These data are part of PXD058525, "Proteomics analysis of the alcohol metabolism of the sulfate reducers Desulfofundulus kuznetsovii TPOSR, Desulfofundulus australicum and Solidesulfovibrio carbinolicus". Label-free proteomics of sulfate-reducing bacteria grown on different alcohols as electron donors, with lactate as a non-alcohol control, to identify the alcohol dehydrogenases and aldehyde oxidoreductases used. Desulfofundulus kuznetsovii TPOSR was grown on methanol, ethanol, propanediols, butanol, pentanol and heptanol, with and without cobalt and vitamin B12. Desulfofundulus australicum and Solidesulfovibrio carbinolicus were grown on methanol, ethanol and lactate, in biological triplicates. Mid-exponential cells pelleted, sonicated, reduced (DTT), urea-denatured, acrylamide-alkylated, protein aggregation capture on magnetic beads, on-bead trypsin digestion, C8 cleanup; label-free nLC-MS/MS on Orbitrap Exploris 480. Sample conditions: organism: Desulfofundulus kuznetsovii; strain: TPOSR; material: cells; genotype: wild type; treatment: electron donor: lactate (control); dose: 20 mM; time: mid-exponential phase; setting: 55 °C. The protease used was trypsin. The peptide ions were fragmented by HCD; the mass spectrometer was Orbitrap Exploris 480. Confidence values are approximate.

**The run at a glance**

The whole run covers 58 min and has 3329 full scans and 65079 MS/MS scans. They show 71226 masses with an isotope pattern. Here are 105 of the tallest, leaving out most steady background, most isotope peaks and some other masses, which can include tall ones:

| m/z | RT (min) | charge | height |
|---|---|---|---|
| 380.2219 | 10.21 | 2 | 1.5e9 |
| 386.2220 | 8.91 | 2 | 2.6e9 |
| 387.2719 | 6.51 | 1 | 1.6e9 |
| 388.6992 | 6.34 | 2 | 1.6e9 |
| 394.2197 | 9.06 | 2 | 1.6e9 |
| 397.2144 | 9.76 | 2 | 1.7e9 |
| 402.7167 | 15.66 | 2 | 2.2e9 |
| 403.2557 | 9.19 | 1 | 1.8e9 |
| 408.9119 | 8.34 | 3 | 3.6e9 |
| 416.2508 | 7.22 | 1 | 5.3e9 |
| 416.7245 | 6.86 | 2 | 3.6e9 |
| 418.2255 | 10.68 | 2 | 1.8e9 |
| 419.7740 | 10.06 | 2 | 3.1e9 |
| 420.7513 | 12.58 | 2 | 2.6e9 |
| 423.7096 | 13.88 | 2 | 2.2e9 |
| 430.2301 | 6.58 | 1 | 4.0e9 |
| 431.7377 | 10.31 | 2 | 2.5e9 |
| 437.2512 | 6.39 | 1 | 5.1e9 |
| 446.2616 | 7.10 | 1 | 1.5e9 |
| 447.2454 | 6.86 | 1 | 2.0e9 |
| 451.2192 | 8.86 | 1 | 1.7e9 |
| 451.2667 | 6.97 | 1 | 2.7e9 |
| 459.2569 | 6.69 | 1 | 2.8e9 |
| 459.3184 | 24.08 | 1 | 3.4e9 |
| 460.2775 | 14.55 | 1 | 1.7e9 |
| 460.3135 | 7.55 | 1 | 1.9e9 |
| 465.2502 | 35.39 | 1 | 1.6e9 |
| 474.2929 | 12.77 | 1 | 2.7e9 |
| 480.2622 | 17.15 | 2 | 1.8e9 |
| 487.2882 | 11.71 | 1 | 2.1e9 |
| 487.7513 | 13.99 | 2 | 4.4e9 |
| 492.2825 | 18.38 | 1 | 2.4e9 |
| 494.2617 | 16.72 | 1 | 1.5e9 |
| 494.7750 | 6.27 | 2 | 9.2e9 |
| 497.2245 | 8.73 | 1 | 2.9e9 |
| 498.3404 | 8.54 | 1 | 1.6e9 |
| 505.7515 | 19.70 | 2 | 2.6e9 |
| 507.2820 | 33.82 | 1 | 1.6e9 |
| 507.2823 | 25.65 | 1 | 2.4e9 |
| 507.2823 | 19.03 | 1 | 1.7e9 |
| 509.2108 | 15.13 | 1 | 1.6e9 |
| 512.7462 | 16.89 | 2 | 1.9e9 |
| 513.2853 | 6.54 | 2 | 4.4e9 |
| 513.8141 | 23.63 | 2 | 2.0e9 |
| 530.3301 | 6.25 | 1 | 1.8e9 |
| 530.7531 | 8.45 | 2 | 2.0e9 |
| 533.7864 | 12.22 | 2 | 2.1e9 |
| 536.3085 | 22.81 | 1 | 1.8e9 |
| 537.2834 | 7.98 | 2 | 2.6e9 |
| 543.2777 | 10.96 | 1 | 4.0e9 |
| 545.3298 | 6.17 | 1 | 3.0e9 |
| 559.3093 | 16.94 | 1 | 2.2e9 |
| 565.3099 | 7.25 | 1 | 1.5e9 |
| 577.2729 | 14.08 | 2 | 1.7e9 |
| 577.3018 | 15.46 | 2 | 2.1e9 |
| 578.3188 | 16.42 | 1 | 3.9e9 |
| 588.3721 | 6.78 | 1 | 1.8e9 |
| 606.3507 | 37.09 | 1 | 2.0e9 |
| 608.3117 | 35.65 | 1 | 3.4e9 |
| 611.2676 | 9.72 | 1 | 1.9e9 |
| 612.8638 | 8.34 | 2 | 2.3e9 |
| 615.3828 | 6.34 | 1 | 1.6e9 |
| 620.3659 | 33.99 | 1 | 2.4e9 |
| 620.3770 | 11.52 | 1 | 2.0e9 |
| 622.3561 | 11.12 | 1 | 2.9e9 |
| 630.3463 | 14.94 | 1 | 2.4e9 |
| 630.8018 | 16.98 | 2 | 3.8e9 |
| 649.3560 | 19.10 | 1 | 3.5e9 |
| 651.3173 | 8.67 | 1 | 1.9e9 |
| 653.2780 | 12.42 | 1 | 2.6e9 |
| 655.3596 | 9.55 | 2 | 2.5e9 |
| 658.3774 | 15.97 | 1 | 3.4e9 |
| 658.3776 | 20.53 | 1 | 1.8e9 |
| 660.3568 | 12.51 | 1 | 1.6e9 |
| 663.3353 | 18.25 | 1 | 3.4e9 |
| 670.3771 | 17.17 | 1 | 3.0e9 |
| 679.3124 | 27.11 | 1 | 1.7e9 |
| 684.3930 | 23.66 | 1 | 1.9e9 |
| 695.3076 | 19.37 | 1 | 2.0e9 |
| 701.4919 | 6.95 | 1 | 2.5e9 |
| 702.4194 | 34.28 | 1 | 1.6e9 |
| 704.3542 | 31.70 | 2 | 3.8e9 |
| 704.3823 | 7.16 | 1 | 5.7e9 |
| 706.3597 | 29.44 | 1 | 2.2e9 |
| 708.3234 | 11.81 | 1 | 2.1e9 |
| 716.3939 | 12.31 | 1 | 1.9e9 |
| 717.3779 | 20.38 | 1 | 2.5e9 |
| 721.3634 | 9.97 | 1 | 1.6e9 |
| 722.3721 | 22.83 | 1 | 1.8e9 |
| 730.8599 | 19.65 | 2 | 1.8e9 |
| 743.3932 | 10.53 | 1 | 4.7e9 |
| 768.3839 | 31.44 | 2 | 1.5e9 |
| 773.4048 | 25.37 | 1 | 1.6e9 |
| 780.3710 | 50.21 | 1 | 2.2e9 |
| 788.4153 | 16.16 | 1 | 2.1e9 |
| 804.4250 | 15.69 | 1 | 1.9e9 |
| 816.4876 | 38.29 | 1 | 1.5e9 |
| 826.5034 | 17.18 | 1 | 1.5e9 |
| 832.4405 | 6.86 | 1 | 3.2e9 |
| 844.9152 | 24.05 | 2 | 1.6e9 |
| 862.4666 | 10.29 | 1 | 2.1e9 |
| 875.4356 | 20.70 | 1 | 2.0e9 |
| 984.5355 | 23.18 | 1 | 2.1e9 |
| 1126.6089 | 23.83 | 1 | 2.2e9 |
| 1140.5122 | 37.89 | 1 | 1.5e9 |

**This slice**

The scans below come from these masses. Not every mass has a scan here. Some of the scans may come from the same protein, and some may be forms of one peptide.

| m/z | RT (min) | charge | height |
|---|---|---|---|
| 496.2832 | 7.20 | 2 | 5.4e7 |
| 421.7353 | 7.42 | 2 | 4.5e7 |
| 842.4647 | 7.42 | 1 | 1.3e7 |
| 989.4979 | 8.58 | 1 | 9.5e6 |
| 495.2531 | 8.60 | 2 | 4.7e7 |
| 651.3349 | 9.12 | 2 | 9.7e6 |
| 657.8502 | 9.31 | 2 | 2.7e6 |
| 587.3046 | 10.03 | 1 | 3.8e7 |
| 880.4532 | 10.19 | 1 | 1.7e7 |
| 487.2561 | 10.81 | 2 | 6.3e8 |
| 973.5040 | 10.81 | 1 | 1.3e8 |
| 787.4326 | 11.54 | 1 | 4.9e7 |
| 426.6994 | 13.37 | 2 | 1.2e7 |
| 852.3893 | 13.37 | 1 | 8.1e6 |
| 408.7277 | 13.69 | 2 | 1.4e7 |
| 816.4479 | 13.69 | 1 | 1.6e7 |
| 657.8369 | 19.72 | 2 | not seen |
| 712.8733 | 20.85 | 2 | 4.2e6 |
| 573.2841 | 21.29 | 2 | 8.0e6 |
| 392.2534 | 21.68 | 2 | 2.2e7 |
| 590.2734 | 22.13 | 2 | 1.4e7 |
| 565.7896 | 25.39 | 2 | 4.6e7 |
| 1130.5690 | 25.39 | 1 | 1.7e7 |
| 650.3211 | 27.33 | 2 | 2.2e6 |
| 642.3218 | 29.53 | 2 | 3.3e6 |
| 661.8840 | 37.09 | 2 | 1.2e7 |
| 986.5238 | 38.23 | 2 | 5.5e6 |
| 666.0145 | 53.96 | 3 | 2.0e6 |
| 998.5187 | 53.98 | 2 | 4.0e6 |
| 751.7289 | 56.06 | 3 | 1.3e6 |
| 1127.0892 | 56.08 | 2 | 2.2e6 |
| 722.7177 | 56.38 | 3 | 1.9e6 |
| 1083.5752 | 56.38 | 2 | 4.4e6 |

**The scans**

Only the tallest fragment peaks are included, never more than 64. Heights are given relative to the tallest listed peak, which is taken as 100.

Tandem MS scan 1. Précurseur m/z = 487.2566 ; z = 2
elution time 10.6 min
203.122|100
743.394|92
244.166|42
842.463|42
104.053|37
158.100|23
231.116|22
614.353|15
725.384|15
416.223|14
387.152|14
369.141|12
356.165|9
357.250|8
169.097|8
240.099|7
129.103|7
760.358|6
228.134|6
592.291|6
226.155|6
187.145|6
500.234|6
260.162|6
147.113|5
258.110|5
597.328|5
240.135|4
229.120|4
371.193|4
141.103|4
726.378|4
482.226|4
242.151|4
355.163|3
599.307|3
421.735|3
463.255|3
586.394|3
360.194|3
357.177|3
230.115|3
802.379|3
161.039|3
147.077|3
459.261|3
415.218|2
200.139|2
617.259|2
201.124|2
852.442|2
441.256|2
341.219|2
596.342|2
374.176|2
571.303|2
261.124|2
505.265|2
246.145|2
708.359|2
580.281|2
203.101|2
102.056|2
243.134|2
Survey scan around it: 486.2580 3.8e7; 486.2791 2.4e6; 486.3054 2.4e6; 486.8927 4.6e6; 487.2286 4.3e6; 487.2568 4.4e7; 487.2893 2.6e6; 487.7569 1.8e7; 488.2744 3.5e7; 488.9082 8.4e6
ID: MVEQELPK
Confidence: secure
Fragment assignments: 102.056 immonium E | 104.053 immonium M | 129.103 y1-H2O | 147.113 y1 | 201.124 internal-VE-CO | 203.122 a2 | 226.155 y2-H2O | 229.120 internal-VE | 230.115 internal-EQ-CO | 231.116 b2 | 240.099 internal-EQ-H2O | 243.134 internal-EL | 244.166 y2 | 258.110 internal-EQ | 357.177 internal-VEQ | 357.250 y3 | 369.141 internal-EQE-H2O | 371.193 internal-QEL | 387.152 internal-EQE | 421.735 y7²⁺ | 500.234 internal-EQEL | 596.342 y5-H2O | 597.328 y5-NH3 | 614.353 y5 | 617.259 b5 | 725.384 y6-H2O | 743.394 y6 | 842.463 y7

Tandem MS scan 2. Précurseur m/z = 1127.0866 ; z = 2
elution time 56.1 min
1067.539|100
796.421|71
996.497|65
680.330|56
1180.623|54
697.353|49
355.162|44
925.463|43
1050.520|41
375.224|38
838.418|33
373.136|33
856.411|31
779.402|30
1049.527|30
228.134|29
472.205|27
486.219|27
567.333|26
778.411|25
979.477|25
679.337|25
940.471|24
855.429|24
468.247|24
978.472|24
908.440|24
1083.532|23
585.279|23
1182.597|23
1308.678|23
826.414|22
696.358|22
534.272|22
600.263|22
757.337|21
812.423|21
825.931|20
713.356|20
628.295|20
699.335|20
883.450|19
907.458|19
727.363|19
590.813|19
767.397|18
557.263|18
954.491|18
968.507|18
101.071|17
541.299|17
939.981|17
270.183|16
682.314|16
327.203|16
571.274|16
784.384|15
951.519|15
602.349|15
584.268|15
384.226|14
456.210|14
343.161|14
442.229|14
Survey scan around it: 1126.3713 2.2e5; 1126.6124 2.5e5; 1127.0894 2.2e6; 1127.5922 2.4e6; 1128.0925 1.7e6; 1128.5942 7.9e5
ID: QTPEQIVEAALQEDVQVVGLS
Confidence: secure
Fragment assignments: 101.071 a1 | 228.134 internal-VQ | 270.183 internal-VGL | 327.203 internal-VQV | 343.161 internal-DVQ | 355.162 internal-PEQ | 373.136 internal-QED | 375.224 y4 | 384.226 internal-AALQ | 442.229 internal-ALQE | 456.210 b4 | 468.247 internal-PEQI | 472.205 internal-QEDV | 486.219 internal-LQED | 584.268 b5 | 602.349 y6 | 679.337 b6-H2O | 680.330 b6-NH3 | 696.358 internal-PEQIVE | 697.353 b6 | 778.411 b7-H2O | 796.421 b7 | 907.458 b8-H2O | 908.440 b8-NH3 | 925.463 b8 | 968.507 a9 | 979.477 b9-NH3 | 996.497 b9 | 1049.527 b10-H2O | 1050.520 b10-NH3 | 1067.539 b10 | 1180.623 b11 | 1308.678 b12

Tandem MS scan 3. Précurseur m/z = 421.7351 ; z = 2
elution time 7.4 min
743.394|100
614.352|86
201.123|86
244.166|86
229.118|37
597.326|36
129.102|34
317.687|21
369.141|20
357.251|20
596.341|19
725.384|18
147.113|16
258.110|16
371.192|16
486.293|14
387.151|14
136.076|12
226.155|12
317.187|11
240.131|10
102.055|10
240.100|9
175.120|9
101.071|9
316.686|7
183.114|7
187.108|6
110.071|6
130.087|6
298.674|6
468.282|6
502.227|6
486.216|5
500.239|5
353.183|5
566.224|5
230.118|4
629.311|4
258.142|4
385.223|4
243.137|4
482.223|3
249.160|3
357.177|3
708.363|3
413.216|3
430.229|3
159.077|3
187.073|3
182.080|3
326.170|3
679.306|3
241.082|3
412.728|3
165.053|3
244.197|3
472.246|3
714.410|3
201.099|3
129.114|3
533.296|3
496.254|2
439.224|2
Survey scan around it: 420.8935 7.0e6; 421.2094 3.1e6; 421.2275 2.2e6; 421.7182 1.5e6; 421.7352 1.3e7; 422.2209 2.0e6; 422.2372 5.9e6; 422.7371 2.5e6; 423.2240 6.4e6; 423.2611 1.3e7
Compared with scan 1, this peptide measures about 131.04 Da lighter. Recurring here: that scan's y1, y2, y3, y5 and y6. Moved by the same mass: scan 1's b5 to 486.216 (b4 here).
ID: VEQELPK
Confidence: secure
Fragment assignments: 101.071 immonium Q | 102.055 immonium E | 129.102 y1-H2O | 130.087 y1-NH3 | 147.113 y1 | 201.123 a2 | 226.155 y2-H2O | 229.118 b2 | 240.100 internal-EQ-H2O | 244.166 y2 | 258.110 internal-EQ | 298.674 y5-H2O²⁺ | 353.183 internal-QEL-H2O | 357.177 b3 | 357.251 y3 | 369.141 internal-EQE-H2O | 371.192 internal-QEL | 387.151 internal-EQE | 412.728 p-H2O²⁺ | 468.282 y4-H2O | 486.216 b4 | 486.293 y4 | 500.239 internal-EQEL | 596.341 y5-H2O | 597.326 y5-NH3 | 614.352 y5 | 725.384 y6-H2O | 743.394 y6

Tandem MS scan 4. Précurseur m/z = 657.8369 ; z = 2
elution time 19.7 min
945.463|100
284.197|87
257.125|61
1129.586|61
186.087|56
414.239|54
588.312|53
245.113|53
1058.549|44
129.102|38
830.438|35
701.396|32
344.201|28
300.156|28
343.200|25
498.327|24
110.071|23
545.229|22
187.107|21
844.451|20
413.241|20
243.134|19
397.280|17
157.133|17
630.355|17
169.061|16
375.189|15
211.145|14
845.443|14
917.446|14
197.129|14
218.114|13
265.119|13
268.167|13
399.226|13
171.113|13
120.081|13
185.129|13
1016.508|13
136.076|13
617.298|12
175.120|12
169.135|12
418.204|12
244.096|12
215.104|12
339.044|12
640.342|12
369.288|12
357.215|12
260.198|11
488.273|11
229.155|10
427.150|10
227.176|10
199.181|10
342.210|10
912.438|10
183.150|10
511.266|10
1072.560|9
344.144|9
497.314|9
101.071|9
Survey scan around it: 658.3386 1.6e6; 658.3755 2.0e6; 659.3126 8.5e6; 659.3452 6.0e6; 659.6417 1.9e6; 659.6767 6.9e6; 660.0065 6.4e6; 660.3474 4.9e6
ID: GQAIDELGIQDR
Confidence: secure
Fragment assignments: 101.071 immonium Q | 169.061 b2-NH3 | 175.120 y1 | 186.087 b2 | 257.125 b3 | 284.197 internal-LGI | 300.156 internal-AID | 413.241 internal-ELGI | 418.204 y3 | 588.312 y5 | 701.396 y6 | 830.438 y7 | 945.463 y8 | 1058.549 y9 | 1129.586 y10

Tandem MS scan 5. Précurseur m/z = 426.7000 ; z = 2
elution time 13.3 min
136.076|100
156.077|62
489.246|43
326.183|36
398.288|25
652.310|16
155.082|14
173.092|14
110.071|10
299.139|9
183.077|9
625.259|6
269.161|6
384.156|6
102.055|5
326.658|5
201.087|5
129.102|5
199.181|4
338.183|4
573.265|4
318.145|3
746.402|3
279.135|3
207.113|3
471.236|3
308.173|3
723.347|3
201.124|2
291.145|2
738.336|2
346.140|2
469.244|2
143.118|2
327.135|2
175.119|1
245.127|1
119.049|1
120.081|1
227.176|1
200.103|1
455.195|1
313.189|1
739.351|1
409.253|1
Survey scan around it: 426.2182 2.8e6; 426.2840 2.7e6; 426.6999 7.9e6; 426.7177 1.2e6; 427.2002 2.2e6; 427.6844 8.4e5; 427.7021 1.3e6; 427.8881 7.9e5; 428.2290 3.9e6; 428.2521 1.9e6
ID: EAYYGIH
Confidence: secure
Fragment assignments: 102.055 a1 | 110.071 immonium H | 136.076 immonium Y | 156.077 y1 | 173.092 a2 | 183.077 b2-H2O | 201.087 b2 | 245.127 y4²⁺ | 269.161 y2 | 299.139 internal-YY-CO | 308.173 y3-H2O | 326.183 y3 | 326.658 y5²⁺ | 327.135 internal-YY | 346.140 b3-H2O | 384.156 internal-YYG | 455.195 internal-AYYG | 471.236 y4-H2O | 489.246 y4 | 652.310 y5 | 723.347 y6

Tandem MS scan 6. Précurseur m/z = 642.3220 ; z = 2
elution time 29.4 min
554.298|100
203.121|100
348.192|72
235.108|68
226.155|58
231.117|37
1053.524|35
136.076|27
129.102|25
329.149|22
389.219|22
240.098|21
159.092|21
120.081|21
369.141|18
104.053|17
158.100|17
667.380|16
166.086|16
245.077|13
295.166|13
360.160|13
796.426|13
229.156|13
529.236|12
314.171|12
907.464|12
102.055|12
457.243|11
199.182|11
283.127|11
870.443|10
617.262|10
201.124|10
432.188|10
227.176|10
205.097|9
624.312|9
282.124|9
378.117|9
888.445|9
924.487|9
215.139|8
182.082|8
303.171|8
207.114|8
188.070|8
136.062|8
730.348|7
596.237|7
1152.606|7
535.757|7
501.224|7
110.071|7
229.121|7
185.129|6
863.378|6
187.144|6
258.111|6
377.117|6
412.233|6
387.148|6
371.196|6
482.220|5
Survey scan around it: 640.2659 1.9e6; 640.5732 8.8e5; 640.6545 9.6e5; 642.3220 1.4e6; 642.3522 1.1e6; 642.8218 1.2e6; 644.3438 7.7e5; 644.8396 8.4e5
Relative to scan 1, the neutral mass is about 310.13 Da heavier. Shared peaks include that scan's b2 and b5. Moved by the same mass: scan 1's y1 to 457.243 (y3 here), y2 to 554.298 (y4 here), y3 to 667.380 (y5 here), y5 to 924.487 (y7 here), y6 to 1053.524 (y8 here).
ID: MVEQELPKYF
Confidence: secure
Fragment assignments: 102.055 immonium E | 104.053 immonium M | 120.081 immonium F | 136.076 immonium Y | 166.086 y1 | 201.124 internal-VE-CO | 203.121 a2 | 226.155 internal-PK | 229.121 internal-VE | 231.117 b2 | 240.098 internal-EQ-H2O | 258.111 internal-EQ | 329.149 y2 | 360.160 b3 | 371.196 internal-QEL | 389.219 internal-PKY | 457.243 y3 | 554.298 y4 | 617.262 b5 | 667.380 y5 | 730.348 b6 | 796.426 y6 | 907.464 y7-NH3 | 924.487 y7 | 1053.524 y8 | 1152.606 y9

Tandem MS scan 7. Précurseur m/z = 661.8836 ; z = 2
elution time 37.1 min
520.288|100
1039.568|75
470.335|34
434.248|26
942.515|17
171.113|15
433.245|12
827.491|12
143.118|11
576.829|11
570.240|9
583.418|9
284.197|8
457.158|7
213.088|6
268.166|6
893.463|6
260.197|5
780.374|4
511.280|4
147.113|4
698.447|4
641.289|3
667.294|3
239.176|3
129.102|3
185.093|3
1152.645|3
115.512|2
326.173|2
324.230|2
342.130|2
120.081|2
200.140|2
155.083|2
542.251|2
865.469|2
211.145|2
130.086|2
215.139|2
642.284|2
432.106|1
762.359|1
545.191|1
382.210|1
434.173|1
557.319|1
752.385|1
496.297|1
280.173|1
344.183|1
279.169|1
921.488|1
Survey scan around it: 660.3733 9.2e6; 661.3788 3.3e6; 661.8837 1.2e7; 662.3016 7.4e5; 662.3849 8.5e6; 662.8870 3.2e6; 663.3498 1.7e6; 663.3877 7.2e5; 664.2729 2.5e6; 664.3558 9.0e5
ID: GIIPDEDIPLLK
Confidence: secure
Fragment assignments: 129.102 y1-H2O | 130.086 y1-NH3 | 143.118 a2 | 147.113 y1 | 171.113 b2 | 185.093 internal-PD-CO | 211.145 internal-IP | 213.088 internal-PD | 260.197 y2 | 284.197 b3 | 324.230 internal-IIP | 326.173 internal-IPD | 342.130 internal-PDE | 457.158 internal-PDED | 470.335 y4 | 511.280 y9-H2O²⁺ | 520.288 y9²⁺ | 570.240 internal-PDEDI | 576.829 y10²⁺ | 583.418 y5 | 667.294 internal-PDEDIP | 698.447 y6 | 827.491 y7 | 942.515 y8 | 1039.568 y9 | 1152.645 y10

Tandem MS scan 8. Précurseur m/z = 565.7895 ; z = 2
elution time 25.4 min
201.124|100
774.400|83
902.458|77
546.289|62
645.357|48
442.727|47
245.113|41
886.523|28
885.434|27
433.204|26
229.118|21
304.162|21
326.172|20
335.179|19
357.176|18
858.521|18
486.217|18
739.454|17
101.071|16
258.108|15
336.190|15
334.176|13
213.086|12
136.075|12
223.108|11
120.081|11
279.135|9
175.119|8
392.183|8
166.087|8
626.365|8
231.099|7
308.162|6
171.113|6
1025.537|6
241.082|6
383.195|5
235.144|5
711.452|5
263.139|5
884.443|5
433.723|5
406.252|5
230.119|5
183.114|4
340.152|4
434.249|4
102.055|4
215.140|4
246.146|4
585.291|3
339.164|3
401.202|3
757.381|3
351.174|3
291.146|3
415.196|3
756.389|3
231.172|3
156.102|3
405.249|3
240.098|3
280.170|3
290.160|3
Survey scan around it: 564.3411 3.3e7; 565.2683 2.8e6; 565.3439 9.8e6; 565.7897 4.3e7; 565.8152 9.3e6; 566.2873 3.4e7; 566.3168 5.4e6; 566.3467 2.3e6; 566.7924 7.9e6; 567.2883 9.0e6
ID: DIQEVLEER
Confidence: secure
Fragment assignments: 101.071 immonium Q | 102.055 immonium E | 175.119 y1 | 201.124 a2 | 229.118 b2 | 240.098 internal-QE-H2O | 258.108 internal-QE | 304.162 y2 | 339.164 b3-H2O | 340.152 b3-NH3 | 357.176 b3 | 415.196 y3-H2O | 433.204 y3 | 442.727 y7-H2O²⁺ | 486.217 b4 | 546.289 y4 | 585.291 b5 | 645.357 y5 | 756.389 y6-H2O | 774.400 y6 | 884.443 y7-H2O | 885.434 y7-NH3 | 902.458 y7

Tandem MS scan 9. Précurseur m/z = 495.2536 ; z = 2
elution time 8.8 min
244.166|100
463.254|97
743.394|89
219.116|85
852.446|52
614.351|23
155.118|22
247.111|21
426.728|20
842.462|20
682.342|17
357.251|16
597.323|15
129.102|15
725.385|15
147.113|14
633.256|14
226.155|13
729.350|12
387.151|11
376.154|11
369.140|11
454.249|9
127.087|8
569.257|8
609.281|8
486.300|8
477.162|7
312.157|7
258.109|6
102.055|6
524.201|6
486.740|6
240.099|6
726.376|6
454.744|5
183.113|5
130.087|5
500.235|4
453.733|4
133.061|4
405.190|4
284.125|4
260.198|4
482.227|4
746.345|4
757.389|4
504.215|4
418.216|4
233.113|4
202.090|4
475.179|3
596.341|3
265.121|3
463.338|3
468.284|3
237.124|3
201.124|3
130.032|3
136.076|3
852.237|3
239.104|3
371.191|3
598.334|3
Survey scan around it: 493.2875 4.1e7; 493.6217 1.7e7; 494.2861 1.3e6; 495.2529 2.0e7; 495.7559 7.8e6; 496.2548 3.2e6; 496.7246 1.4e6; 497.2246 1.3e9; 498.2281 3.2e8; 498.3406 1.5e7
Compared with scan 1, this peptide measures about 15.99 Da heavier. Recurring here: that scan's y1, y2, y3, y5, y6 and y7. Moved by the same mass: that scan's b2 to 247.111, b5 to 633.256.
ID: M(+15.99)VEQELPK
Confidence: secure
Fragment assignments: 102.055 immonium E | 129.102 y1-H2O | 130.087 y1-NH3 | 147.113 y1 | 183.113 b2-CH4SO | 219.116 a2 | 226.155 y2-H2O | 240.099 internal-EQ-H2O | 244.166 y2 | 247.111 b2 | 258.109 internal-EQ | 312.157 b3-CH4SO | 357.251 y3 | 369.140 internal-EQE-H2O | 371.191 internal-QEL | 376.154 b3 | 387.151 internal-EQE | 463.254 p-CH4SO²⁺ | 468.284 y4-H2O | 486.740 p-NH3²⁺ | 500.235 internal-EQEL | 504.215 b4 | 569.257 b5-CH4SO | 596.341 y5-H2O | 597.323 y5-NH3 | 614.351 y5 | 633.256 b5 | 682.342 b6-CH4SO | 725.385 y6-H2O | 743.394 y6 | 746.345 b6 | 842.462 y7

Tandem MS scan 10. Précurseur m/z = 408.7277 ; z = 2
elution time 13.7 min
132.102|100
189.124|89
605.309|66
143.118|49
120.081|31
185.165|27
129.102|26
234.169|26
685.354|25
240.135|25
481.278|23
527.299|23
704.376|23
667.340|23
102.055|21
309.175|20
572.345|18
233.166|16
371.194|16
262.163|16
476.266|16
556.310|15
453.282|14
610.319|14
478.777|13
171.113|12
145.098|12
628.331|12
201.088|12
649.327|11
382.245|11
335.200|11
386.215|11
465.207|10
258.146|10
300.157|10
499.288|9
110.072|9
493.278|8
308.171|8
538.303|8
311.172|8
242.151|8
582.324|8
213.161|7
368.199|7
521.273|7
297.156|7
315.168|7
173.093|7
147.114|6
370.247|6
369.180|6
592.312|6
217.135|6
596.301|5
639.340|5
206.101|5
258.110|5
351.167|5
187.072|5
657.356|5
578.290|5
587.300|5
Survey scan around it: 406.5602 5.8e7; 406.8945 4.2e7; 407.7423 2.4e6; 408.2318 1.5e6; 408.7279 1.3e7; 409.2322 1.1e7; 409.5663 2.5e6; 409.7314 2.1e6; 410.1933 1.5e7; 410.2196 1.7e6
ID: KEGLAEGL
Confidence: probable
Fragment assignments: 102.055 immonium E | 132.102 y1 | 171.113 y2-H2O | 189.124 y2 | 240.135 b2-H2O | 242.151 internal-GLA | 258.110 internal-AEG | 258.146 b2 | 297.156 b3-H2O | 300.157 y3-H2O | 315.168 b3 | 371.194 y4-H2O | 481.278 b5-H2O | 499.288 b5 | 610.319 b6-H2O | 628.331 b6 | 657.356 a7 | 667.340 b7-H2O | 685.354 b7

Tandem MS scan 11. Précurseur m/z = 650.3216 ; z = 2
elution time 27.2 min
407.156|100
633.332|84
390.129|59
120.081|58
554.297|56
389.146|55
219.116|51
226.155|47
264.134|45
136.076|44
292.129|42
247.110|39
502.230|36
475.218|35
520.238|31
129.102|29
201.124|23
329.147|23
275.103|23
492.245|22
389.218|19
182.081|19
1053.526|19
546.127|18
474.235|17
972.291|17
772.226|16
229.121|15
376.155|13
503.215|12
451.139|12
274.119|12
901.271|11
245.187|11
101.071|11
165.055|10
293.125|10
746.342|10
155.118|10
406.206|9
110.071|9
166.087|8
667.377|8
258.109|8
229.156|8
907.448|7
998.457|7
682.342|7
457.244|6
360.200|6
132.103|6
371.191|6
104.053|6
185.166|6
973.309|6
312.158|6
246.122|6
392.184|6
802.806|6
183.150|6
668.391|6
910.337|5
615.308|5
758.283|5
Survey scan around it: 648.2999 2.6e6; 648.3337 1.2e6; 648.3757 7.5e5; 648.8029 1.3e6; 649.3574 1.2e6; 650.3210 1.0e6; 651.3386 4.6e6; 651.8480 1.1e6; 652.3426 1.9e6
Relative to scan 6, the neutral mass is about 16.00 Da heavier. Shared peaks include that scan's y1, y2, y3, y4, y5 and y8. Moved by the same mass: that scan's b2 to 247.110, b3 to 376.155, b6 to 746.342.
ID: M(+15.99)VEQELPKYF
Confidence: secure
Fragment assignments: 101.071 immonium Q | 104.053 immonium M | 120.081 immonium F | 136.076 immonium Y | 166.087 y1 | 219.116 a2 | 247.110 b2 | 329.147 y2 | 371.191 internal-QEL | 376.155 b3 | 389.218 internal-PKY | 457.244 y3 | 554.297 y4 | 667.377 y5 | 682.342 b6-CH4SO | 746.342 b6 | 907.448 y7-NH3 | 1053.526 y8

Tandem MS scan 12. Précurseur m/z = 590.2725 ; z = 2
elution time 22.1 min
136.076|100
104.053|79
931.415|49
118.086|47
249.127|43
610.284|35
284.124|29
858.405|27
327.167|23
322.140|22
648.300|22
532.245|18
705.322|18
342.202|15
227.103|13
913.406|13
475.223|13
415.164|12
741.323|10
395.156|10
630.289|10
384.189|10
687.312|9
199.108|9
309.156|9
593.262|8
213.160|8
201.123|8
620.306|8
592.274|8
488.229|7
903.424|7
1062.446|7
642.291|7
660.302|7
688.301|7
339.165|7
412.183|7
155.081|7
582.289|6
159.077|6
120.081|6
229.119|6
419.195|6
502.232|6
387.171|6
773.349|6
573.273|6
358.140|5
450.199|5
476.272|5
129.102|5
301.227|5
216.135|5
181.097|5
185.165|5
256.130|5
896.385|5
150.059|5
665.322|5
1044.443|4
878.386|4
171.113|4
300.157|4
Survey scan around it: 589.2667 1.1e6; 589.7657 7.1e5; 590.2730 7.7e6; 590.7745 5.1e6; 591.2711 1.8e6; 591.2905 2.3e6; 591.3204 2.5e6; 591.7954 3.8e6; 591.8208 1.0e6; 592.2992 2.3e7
ID: TGYPTQGPEMV
Confidence: secure
Fragment assignments: 104.053 immonium M | 118.086 y1 | 136.076 immonium Y | 155.081 internal-GP | 159.077 b2 | 171.113 internal-PT-CO | 181.097 internal-PT-H2O | 199.108 internal-PT | 227.103 internal-PE | 249.127 y2 | 284.124 internal-GPE | 309.156 internal-PTQ-H2O | 322.140 b3 | 327.167 internal-PTQ | 384.189 internal-PTQG | 412.183 internal-QGPE | 415.164 internal-GPEM | 419.195 b4 | 475.223 y4 | 502.232 b5-H2O | 532.245 y5 | 610.284 internal-PTQGPE | 620.306 a6 | 630.289 b6-H2O | 642.291 y6-H2O | 648.300 b6 | 660.302 y6 | 687.312 b7-H2O | 688.301 b7-NH3 | 705.322 b7 | 858.405 y8 | 903.424 a9 | 913.406 b9-H2O | 931.415 b9 | 1044.443 b10-H2O

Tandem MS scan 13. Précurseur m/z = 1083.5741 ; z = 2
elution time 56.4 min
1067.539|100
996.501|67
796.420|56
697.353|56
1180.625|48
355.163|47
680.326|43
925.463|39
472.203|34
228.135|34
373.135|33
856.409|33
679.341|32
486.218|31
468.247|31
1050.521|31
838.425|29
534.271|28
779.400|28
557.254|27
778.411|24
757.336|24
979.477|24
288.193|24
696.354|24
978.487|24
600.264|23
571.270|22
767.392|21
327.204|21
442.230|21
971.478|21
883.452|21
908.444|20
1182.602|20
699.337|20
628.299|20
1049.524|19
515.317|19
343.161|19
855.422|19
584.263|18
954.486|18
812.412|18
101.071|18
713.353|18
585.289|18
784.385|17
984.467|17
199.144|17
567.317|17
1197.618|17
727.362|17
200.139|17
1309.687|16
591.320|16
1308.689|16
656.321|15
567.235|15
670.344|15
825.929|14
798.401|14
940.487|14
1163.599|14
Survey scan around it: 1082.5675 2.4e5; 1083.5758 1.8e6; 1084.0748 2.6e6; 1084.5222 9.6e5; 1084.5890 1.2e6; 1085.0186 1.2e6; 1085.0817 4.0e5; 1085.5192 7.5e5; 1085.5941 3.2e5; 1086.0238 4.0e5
Against scan 2, this peptide measures about 87.03 Da lighter. The peaks in common include scan 2's b5, b6, b7, b8, b9, b10, b11 and b12. Moved by the same mass: scan 2's y4 to 288.193 (y3 here), y6 to 515.317 (y5 here).
ID: QTPEQIVEAALQEDVQVVGL
Confidence: secure
Fragment assignments: 101.071 a1 | 199.144 internal-VV | 200.139 internal-VQ-CO | 228.135 internal-VQ | 288.193 y3 | 327.204 internal-VQV | 343.161 internal-DVQ | 355.163 internal-PEQ | 373.135 internal-QED | 442.230 internal-ALQE | 468.247 internal-PEQI | 472.203 internal-QEDV | 486.218 internal-LQED | 515.317 y5 | 567.235 b5-NH3 | 567.317 internal-PEQIV | 584.263 b5 | 679.341 b6-H2O | 680.326 b6-NH3 | 696.354 internal-PEQIVE | 697.353 b6 | 778.411 b7-H2O | 779.400 b7-NH3 | 796.420 b7 | 908.444 b8-NH3 | 925.463 b8 | 978.487 b9-H2O | 979.477 b9-NH3 | 996.501 b9 | 1049.524 b10-H2O | 1050.521 b10-NH3 | 1067.539 b10 | 1163.599 b11-NH3 | 1180.625 b11 | 1308.689 b12 | 1309.687 b12 13C

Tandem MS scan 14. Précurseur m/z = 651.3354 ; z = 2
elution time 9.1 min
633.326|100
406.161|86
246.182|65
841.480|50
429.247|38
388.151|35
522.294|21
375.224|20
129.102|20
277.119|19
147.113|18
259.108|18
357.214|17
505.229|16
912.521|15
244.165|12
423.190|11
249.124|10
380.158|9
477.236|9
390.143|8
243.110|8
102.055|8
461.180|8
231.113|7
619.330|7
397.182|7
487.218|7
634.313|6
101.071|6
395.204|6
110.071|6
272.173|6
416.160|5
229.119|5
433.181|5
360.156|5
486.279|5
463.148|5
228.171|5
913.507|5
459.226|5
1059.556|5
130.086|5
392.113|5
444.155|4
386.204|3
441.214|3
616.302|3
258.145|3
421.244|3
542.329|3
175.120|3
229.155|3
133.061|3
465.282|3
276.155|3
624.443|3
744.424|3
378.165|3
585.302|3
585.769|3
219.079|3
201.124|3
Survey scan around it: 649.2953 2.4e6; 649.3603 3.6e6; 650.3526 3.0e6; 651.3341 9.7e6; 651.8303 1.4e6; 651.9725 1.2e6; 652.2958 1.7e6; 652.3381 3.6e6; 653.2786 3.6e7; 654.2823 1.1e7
ID: GGQM(+15.99)APTTLPGQK
Confidence: probable
Fragment assignments: 101.071 immonium Q | 129.102 y1-H2O | 130.086 y1-NH3 | 147.113 y1 | 243.110 b3 | 258.145 y2-NH3 | 390.143 b4 | 397.182 b5-CH4SO | 421.244 y8²⁺ | 429.247 y4 | 444.155 b5-NH3 | 461.180 b5 | 542.329 y5 | 585.302 y11-H2O²⁺ | 619.330 p-CH4SO²⁺ | 744.424 y7 | 841.480 y8 | 912.521 y9 | 1059.556 y10

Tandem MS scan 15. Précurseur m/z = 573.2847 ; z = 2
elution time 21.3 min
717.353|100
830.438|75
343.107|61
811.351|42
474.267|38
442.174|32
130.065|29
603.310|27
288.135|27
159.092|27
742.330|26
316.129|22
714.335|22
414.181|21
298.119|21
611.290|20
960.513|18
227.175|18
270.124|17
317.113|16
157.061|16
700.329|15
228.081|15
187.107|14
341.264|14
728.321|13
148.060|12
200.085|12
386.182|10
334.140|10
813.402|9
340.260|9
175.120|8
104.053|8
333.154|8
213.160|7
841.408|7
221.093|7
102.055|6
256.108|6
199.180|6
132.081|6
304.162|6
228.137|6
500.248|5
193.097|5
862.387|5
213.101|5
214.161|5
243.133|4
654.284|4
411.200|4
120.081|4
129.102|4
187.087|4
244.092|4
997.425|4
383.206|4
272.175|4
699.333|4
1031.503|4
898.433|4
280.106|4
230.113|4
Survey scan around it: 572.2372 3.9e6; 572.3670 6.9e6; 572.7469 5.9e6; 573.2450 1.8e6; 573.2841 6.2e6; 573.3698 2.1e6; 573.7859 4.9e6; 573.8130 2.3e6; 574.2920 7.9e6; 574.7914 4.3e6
ID: EWINEGLER
Confidence: secure
Fragment assignments: 102.055 a1 | 159.092 immonium W | 175.120 y1 | 243.133 internal-LE | 244.092 internal-NE | 288.135 a2 | 298.119 b2-H2O | 304.162 y2 | 316.129 b2 | 411.200 b3-H2O | 474.267 y4 | 500.248 y8-NH3²⁺ | 603.310 y5 | 654.284 b5-H2O | 700.329 y6-NH3 | 717.353 y6 | 830.438 y7

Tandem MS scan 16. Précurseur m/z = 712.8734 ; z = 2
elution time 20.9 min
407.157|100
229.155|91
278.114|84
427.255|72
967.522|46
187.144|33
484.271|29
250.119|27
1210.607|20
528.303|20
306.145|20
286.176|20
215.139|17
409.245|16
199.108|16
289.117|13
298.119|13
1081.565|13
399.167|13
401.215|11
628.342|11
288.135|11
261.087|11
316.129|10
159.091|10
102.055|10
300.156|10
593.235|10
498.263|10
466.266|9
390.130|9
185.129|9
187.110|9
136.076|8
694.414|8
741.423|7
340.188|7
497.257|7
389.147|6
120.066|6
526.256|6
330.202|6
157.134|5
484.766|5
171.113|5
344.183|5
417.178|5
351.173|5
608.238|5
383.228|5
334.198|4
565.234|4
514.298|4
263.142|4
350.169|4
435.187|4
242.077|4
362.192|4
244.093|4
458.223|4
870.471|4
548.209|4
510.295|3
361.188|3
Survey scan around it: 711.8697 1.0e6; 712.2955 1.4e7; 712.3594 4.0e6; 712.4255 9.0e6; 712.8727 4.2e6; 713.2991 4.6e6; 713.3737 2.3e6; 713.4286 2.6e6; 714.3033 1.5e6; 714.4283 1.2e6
ID: TIENPEINLPER
Confidence: secure
Fragment assignments: 102.055 immonium E | 187.144 a2 | 215.139 b2 | 340.188 internal-PEI | 344.183 b3 | 401.215 y3 | 458.223 b4 | 484.271 y8²⁺ | 514.298 y4 | 628.342 y5 | 741.423 y6 | 870.471 y7 | 967.522 y8 | 1081.565 y9 | 1210.607 y10

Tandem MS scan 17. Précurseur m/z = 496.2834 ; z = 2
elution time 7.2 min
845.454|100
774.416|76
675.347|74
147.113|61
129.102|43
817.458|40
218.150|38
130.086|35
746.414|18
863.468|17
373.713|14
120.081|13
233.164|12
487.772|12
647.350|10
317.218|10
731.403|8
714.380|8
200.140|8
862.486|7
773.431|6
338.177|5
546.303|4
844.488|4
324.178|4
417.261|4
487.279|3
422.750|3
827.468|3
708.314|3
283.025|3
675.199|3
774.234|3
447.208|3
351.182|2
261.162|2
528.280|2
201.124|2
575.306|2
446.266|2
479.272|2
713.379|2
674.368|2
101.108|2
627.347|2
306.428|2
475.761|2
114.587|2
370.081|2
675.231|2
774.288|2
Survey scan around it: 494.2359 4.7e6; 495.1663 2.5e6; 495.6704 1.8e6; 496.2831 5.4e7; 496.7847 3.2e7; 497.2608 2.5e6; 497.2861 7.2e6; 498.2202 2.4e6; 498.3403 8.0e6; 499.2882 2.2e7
ID: FIREEVAK
Confidence: secure
Fragment assignments: 101.108 immonium K | 120.081 immonium F | 129.102 y1-H2O | 130.086 y1-NH3 | 147.113 y1 | 200.140 y2-H2O | 201.124 y2-NH3 | 218.150 y2 | 233.164 a2 | 261.162 b2 | 317.218 y3 | 338.177 b5²⁺ | 417.261 b3 | 422.750 y7²⁺ | 446.266 y4 | 487.279 p-H2O²⁺ | 487.772 p-NH3²⁺ | 528.280 internal-IREE | 546.303 b4 | 575.306 y5 | 647.350 a5 | 675.347 b5 | 714.380 y6-NH3 | 731.403 y6 | 774.416 b6 | 817.458 a7 | 827.468 y7-NH3 | 844.488 y7 | 845.454 b7

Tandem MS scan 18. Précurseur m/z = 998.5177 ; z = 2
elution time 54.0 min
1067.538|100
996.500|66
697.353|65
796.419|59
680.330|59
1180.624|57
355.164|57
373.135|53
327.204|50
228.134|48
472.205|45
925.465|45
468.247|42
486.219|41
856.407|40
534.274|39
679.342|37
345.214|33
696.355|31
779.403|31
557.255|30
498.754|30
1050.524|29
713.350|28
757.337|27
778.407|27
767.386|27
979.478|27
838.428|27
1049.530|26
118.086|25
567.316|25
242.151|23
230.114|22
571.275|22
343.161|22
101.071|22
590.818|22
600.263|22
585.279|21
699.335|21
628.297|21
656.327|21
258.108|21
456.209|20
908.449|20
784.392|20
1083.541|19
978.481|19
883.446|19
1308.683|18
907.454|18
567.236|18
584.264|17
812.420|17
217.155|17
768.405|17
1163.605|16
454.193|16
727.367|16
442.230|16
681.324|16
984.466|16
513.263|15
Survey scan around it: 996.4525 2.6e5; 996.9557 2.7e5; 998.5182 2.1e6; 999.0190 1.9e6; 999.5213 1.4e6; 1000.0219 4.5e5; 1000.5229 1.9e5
Compared with scan 13, the neutral mass is about 170.11 Da lighter. Shared peaks include scan 13's b5, b6, b7, b8, b9, b10, b11 and b12.
ID: QTPEQIVEAALQEDVQVV
Confidence: secure
Fragment assignments: 101.071 a1 | 118.086 y1 | 217.155 y2 | 228.134 internal-VQ | 230.114 b2 | 242.151 internal-QI | 258.108 internal-EQ | 327.204 y3-H2O | 343.161 internal-DVQ | 345.214 y3 | 355.164 internal-PEQ | 373.135 internal-QED | 442.230 internal-ALQE | 456.209 b4 | 468.247 internal-PEQI | 472.205 internal-QEDV | 486.219 internal-LQED | 567.316 internal-PEQIV | 584.264 b5 | 679.342 b6-H2O | 680.330 b6-NH3 | 696.355 internal-PEQIVE | 697.353 b6 | 778.407 b7-H2O | 796.419 b7 | 907.454 b8-H2O | 908.449 b8-H2O 13C | 925.465 b8 | 979.478 b9-NH3 | 996.500 b9 | 1049.530 b10-H2O | 1067.538 b10 | 1163.605 b11-NH3 | 1180.624 b11 | 1308.683 b12

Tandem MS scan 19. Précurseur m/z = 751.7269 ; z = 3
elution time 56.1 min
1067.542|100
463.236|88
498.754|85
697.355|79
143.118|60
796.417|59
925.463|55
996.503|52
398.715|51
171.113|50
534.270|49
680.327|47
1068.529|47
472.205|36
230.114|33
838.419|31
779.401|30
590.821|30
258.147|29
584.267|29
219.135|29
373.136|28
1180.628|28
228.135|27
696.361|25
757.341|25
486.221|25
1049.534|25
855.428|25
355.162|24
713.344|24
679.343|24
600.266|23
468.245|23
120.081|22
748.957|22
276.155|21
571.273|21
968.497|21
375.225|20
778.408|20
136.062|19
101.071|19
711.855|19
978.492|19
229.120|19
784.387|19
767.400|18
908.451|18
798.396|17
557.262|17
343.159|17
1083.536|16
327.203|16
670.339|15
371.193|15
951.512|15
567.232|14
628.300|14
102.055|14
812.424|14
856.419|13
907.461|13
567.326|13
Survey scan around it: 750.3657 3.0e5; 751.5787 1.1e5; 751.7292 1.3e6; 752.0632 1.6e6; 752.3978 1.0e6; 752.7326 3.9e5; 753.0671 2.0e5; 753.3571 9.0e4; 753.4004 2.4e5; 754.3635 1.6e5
Same neutral mass as scan 2, at another charge and at about the same time. The peaks in common include that scan's b5, b6, b7, b8, b9, b10, b11 and y4.
ID: QTPEQIVEAALQEDVQVVGLS
Confidence: secure
Fragment assignments: 101.071 a1 | 102.055 immonium E | 219.135 y2 | 230.114 b2 | 258.147 y3-H2O | 276.155 y3 | 327.203 internal-VQV | 343.159 internal-DVQ | 355.162 internal-PEQ | 371.193 internal-EQI | 373.136 internal-QED | 375.225 y4 | 468.245 internal-PEQI | 472.205 internal-QEDV | 486.221 internal-LQED | 584.267 b5 | 679.343 b6-H2O | 680.327 b6-NH3 | 696.361 internal-PEQIVE | 697.355 b6 | 778.408 b7-H2O | 779.401 b7-NH3 | 796.417 b7 | 907.461 b8-H2O | 925.463 b8 | 978.492 b9-H2O | 996.503 b9 | 1049.534 b10-H2O | 1067.542 b10 | 1180.628 b11

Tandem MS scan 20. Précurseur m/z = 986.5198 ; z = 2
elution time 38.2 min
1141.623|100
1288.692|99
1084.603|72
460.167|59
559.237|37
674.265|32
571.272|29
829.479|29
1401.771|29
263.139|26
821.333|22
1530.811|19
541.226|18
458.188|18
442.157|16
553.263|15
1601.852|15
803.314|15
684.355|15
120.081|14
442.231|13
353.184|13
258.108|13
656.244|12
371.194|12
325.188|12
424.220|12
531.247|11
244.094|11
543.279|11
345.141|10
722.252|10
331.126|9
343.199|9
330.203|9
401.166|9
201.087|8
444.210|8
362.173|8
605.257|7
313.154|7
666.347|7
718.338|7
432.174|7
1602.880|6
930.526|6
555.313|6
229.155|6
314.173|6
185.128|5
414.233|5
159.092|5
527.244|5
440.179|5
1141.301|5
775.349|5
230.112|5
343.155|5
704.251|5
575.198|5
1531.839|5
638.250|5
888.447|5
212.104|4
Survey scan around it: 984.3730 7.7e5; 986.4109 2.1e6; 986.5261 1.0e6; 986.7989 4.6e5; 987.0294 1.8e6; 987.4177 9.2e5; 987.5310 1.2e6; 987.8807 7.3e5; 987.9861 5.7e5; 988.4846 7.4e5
ID: EAGIAEIFGPGTPTTEIIR
Confidence: probable
Fragment assignments: 120.081 immonium F | 185.128 internal-IA | 201.087 b2 | 212.104 internal-GPG | 230.112 a3 | 258.108 b3 | 314.173 internal-IAE | 343.199 a4 | 353.184 b4-H2O | 371.194 b4 | 414.233 a5 | 424.220 b5-H2O | 442.231 b5 | 543.279 a6 | 553.263 b6-H2O | 571.272 b6 | 666.347 b7-H2O | 684.355 b7 | 829.479 y7 | 888.447 b9 | 930.526 y8 | 1084.603 y10 | 1141.623 y11 | 1288.692 y12 | 1401.771 y13 | 1530.811 y14 | 1601.852 y15

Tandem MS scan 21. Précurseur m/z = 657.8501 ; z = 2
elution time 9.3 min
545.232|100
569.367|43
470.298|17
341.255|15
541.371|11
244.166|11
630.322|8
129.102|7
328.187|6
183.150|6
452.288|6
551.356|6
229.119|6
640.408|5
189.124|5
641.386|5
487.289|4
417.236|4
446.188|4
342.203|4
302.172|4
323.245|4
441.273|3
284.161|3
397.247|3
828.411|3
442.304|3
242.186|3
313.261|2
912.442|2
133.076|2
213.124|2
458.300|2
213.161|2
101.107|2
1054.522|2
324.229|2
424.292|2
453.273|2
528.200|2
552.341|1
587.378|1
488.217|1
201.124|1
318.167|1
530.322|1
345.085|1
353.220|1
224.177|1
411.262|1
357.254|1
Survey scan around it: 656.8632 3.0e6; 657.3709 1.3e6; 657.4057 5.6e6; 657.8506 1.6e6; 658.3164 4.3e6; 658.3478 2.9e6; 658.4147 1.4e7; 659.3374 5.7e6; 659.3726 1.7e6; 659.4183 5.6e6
ID: not identified

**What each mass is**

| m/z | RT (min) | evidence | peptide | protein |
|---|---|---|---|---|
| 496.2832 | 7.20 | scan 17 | FIREEVAK | Methylmalonyl-CoA mutase, C-terminal domain (A0A1M6BJQ0) |
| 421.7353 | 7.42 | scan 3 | VEQELPK | 2-oxoglutarate ferredoxin oxidoreductase subunit beta (A0A1M6HU90) |
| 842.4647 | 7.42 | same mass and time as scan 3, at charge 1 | VEQELPK | 2-oxoglutarate ferredoxin oxidoreductase subunit beta (A0A1M6HU90) |
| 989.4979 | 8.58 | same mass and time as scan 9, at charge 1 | M(+15.99)VEQELPK | 2-oxoglutarate ferredoxin oxidoreductase subunit beta (A0A1M6HU90) |
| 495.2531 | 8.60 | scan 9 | M(+15.99)VEQELPK | 2-oxoglutarate ferredoxin oxidoreductase subunit beta (A0A1M6HU90) |
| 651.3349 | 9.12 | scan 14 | GGQM(+15.99)APTTLPGQK | 2-oxoglutarate ferredoxin oxidoreductase subunit beta (A0A1M6HU90) |
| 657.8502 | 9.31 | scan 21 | unlabelled | - |
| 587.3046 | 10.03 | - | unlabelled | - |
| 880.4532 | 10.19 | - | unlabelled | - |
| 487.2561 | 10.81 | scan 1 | MVEQELPK | 2-oxoglutarate ferredoxin oxidoreductase subunit beta (A0A1M6HU90) |
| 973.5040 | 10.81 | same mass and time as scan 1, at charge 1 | MVEQELPK | 2-oxoglutarate ferredoxin oxidoreductase subunit beta (A0A1M6HU90) |
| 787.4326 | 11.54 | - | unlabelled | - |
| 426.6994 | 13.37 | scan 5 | EAYYGIH | Aspartate ammonia-lyase (A0A1M6ENG9) |
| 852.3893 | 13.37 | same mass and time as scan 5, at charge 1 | EAYYGIH | Aspartate ammonia-lyase (A0A1M6ENG9) |
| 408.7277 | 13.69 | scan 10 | KEGLAEGL | Predicted transposase YdaD (A0A1M4ZY65) |
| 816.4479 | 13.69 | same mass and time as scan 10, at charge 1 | KEGLAEGL | Predicted transposase YdaD (A0A1M4ZY65) |
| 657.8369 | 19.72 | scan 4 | GQAIDELGIQDR | 2-oxoglutarate ferredoxin oxidoreductase subunit beta (A0A1M6HU90) |
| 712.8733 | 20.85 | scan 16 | TIENPEINLPER | Predicted transposase YdaD (A0A1M4ZY65) |
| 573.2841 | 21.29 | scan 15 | EWINEGLER | Predicted transposase YdaD (A0A1M4ZY65) |
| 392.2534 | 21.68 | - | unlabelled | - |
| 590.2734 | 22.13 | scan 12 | TGYPTQGPEMV | 2-oxoglutarate ferredoxin oxidoreductase subunit beta (A0A1M6HU90) |
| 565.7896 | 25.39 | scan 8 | DIQEVLEER | Predicted transposase YdaD (A0A1M4ZY65) |
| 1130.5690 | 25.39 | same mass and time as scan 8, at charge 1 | DIQEVLEER | Predicted transposase YdaD (A0A1M4ZY65) |
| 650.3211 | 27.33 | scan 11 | M(+15.99)VEQELPKYF | 2-oxoglutarate ferredoxin oxidoreductase subunit beta (A0A1M6HU90) |
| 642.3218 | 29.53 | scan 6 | MVEQELPKYF | 2-oxoglutarate ferredoxin oxidoreductase subunit beta (A0A1M6HU90) |
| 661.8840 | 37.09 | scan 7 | GIIPDEDIPLLK | Methylmalonyl-CoA mutase, C-terminal domain (A0A1M6BJQ0) |
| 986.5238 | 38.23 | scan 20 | EAGIAEIFGPGTPTTEIIR | Methylmalonyl-CoA mutase, C-terminal domain (A0A1M6BJQ0) |
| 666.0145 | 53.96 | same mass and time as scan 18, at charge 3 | QTPEQIVEAALQEDVQVV | Methylmalonyl-CoA mutase, C-terminal domain (A0A1M6BJQ0) |
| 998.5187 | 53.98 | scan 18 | QTPEQIVEAALQEDVQVV | Methylmalonyl-CoA mutase, C-terminal domain (A0A1M6BJQ0) |
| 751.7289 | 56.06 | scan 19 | QTPEQIVEAALQEDVQVVGLS | Methylmalonyl-CoA mutase, C-terminal domain (A0A1M6BJQ0) |
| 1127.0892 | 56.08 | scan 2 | QTPEQIVEAALQEDVQVVGLS | Methylmalonyl-CoA mutase, C-terminal domain (A0A1M6BJQ0) |
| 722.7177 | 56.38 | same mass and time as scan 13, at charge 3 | QTPEQIVEAALQEDVQVVGL | Methylmalonyl-CoA mutase, C-terminal domain (A0A1M6BJQ0) |
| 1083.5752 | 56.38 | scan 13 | QTPEQIVEAALQEDVQVVGL | Methylmalonyl-CoA mutase, C-terminal domain (A0A1M6BJQ0) |

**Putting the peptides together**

- Scans 1, 3, 4, 6, 9, 11, 12 and 14: 6 peptides of 2-oxoglutarate ferredoxin oxidoreductase subunit beta (SAMN02745219_02101, A0A1M6HU90, Desulfofundulus thermosubterraneus). These scans cover residues 34-45, 131-143, 156-166 and 227-236 of its 254 residues.
- Scans 2, 7, 13, 17, 18, 19 and 20: 6 peptides of Methylmalonyl-CoA mutase, C-terminal domain (SAMN02745219_00419, A0A1M6BJQ0, Desulfofundulus thermosubterraneus). These scans cover residues 43-63 and 94-132 of its 141 residues.
- Scans 8, 10, 15 and 16: 4 peptides of Predicted transposase YdaD (SAMN02745218_01742, A0A1M4ZY65, Desulfofundulus australicus). These scans cover residues 36-47, 220-228, 231-238 and 265-273 of its 317 residues.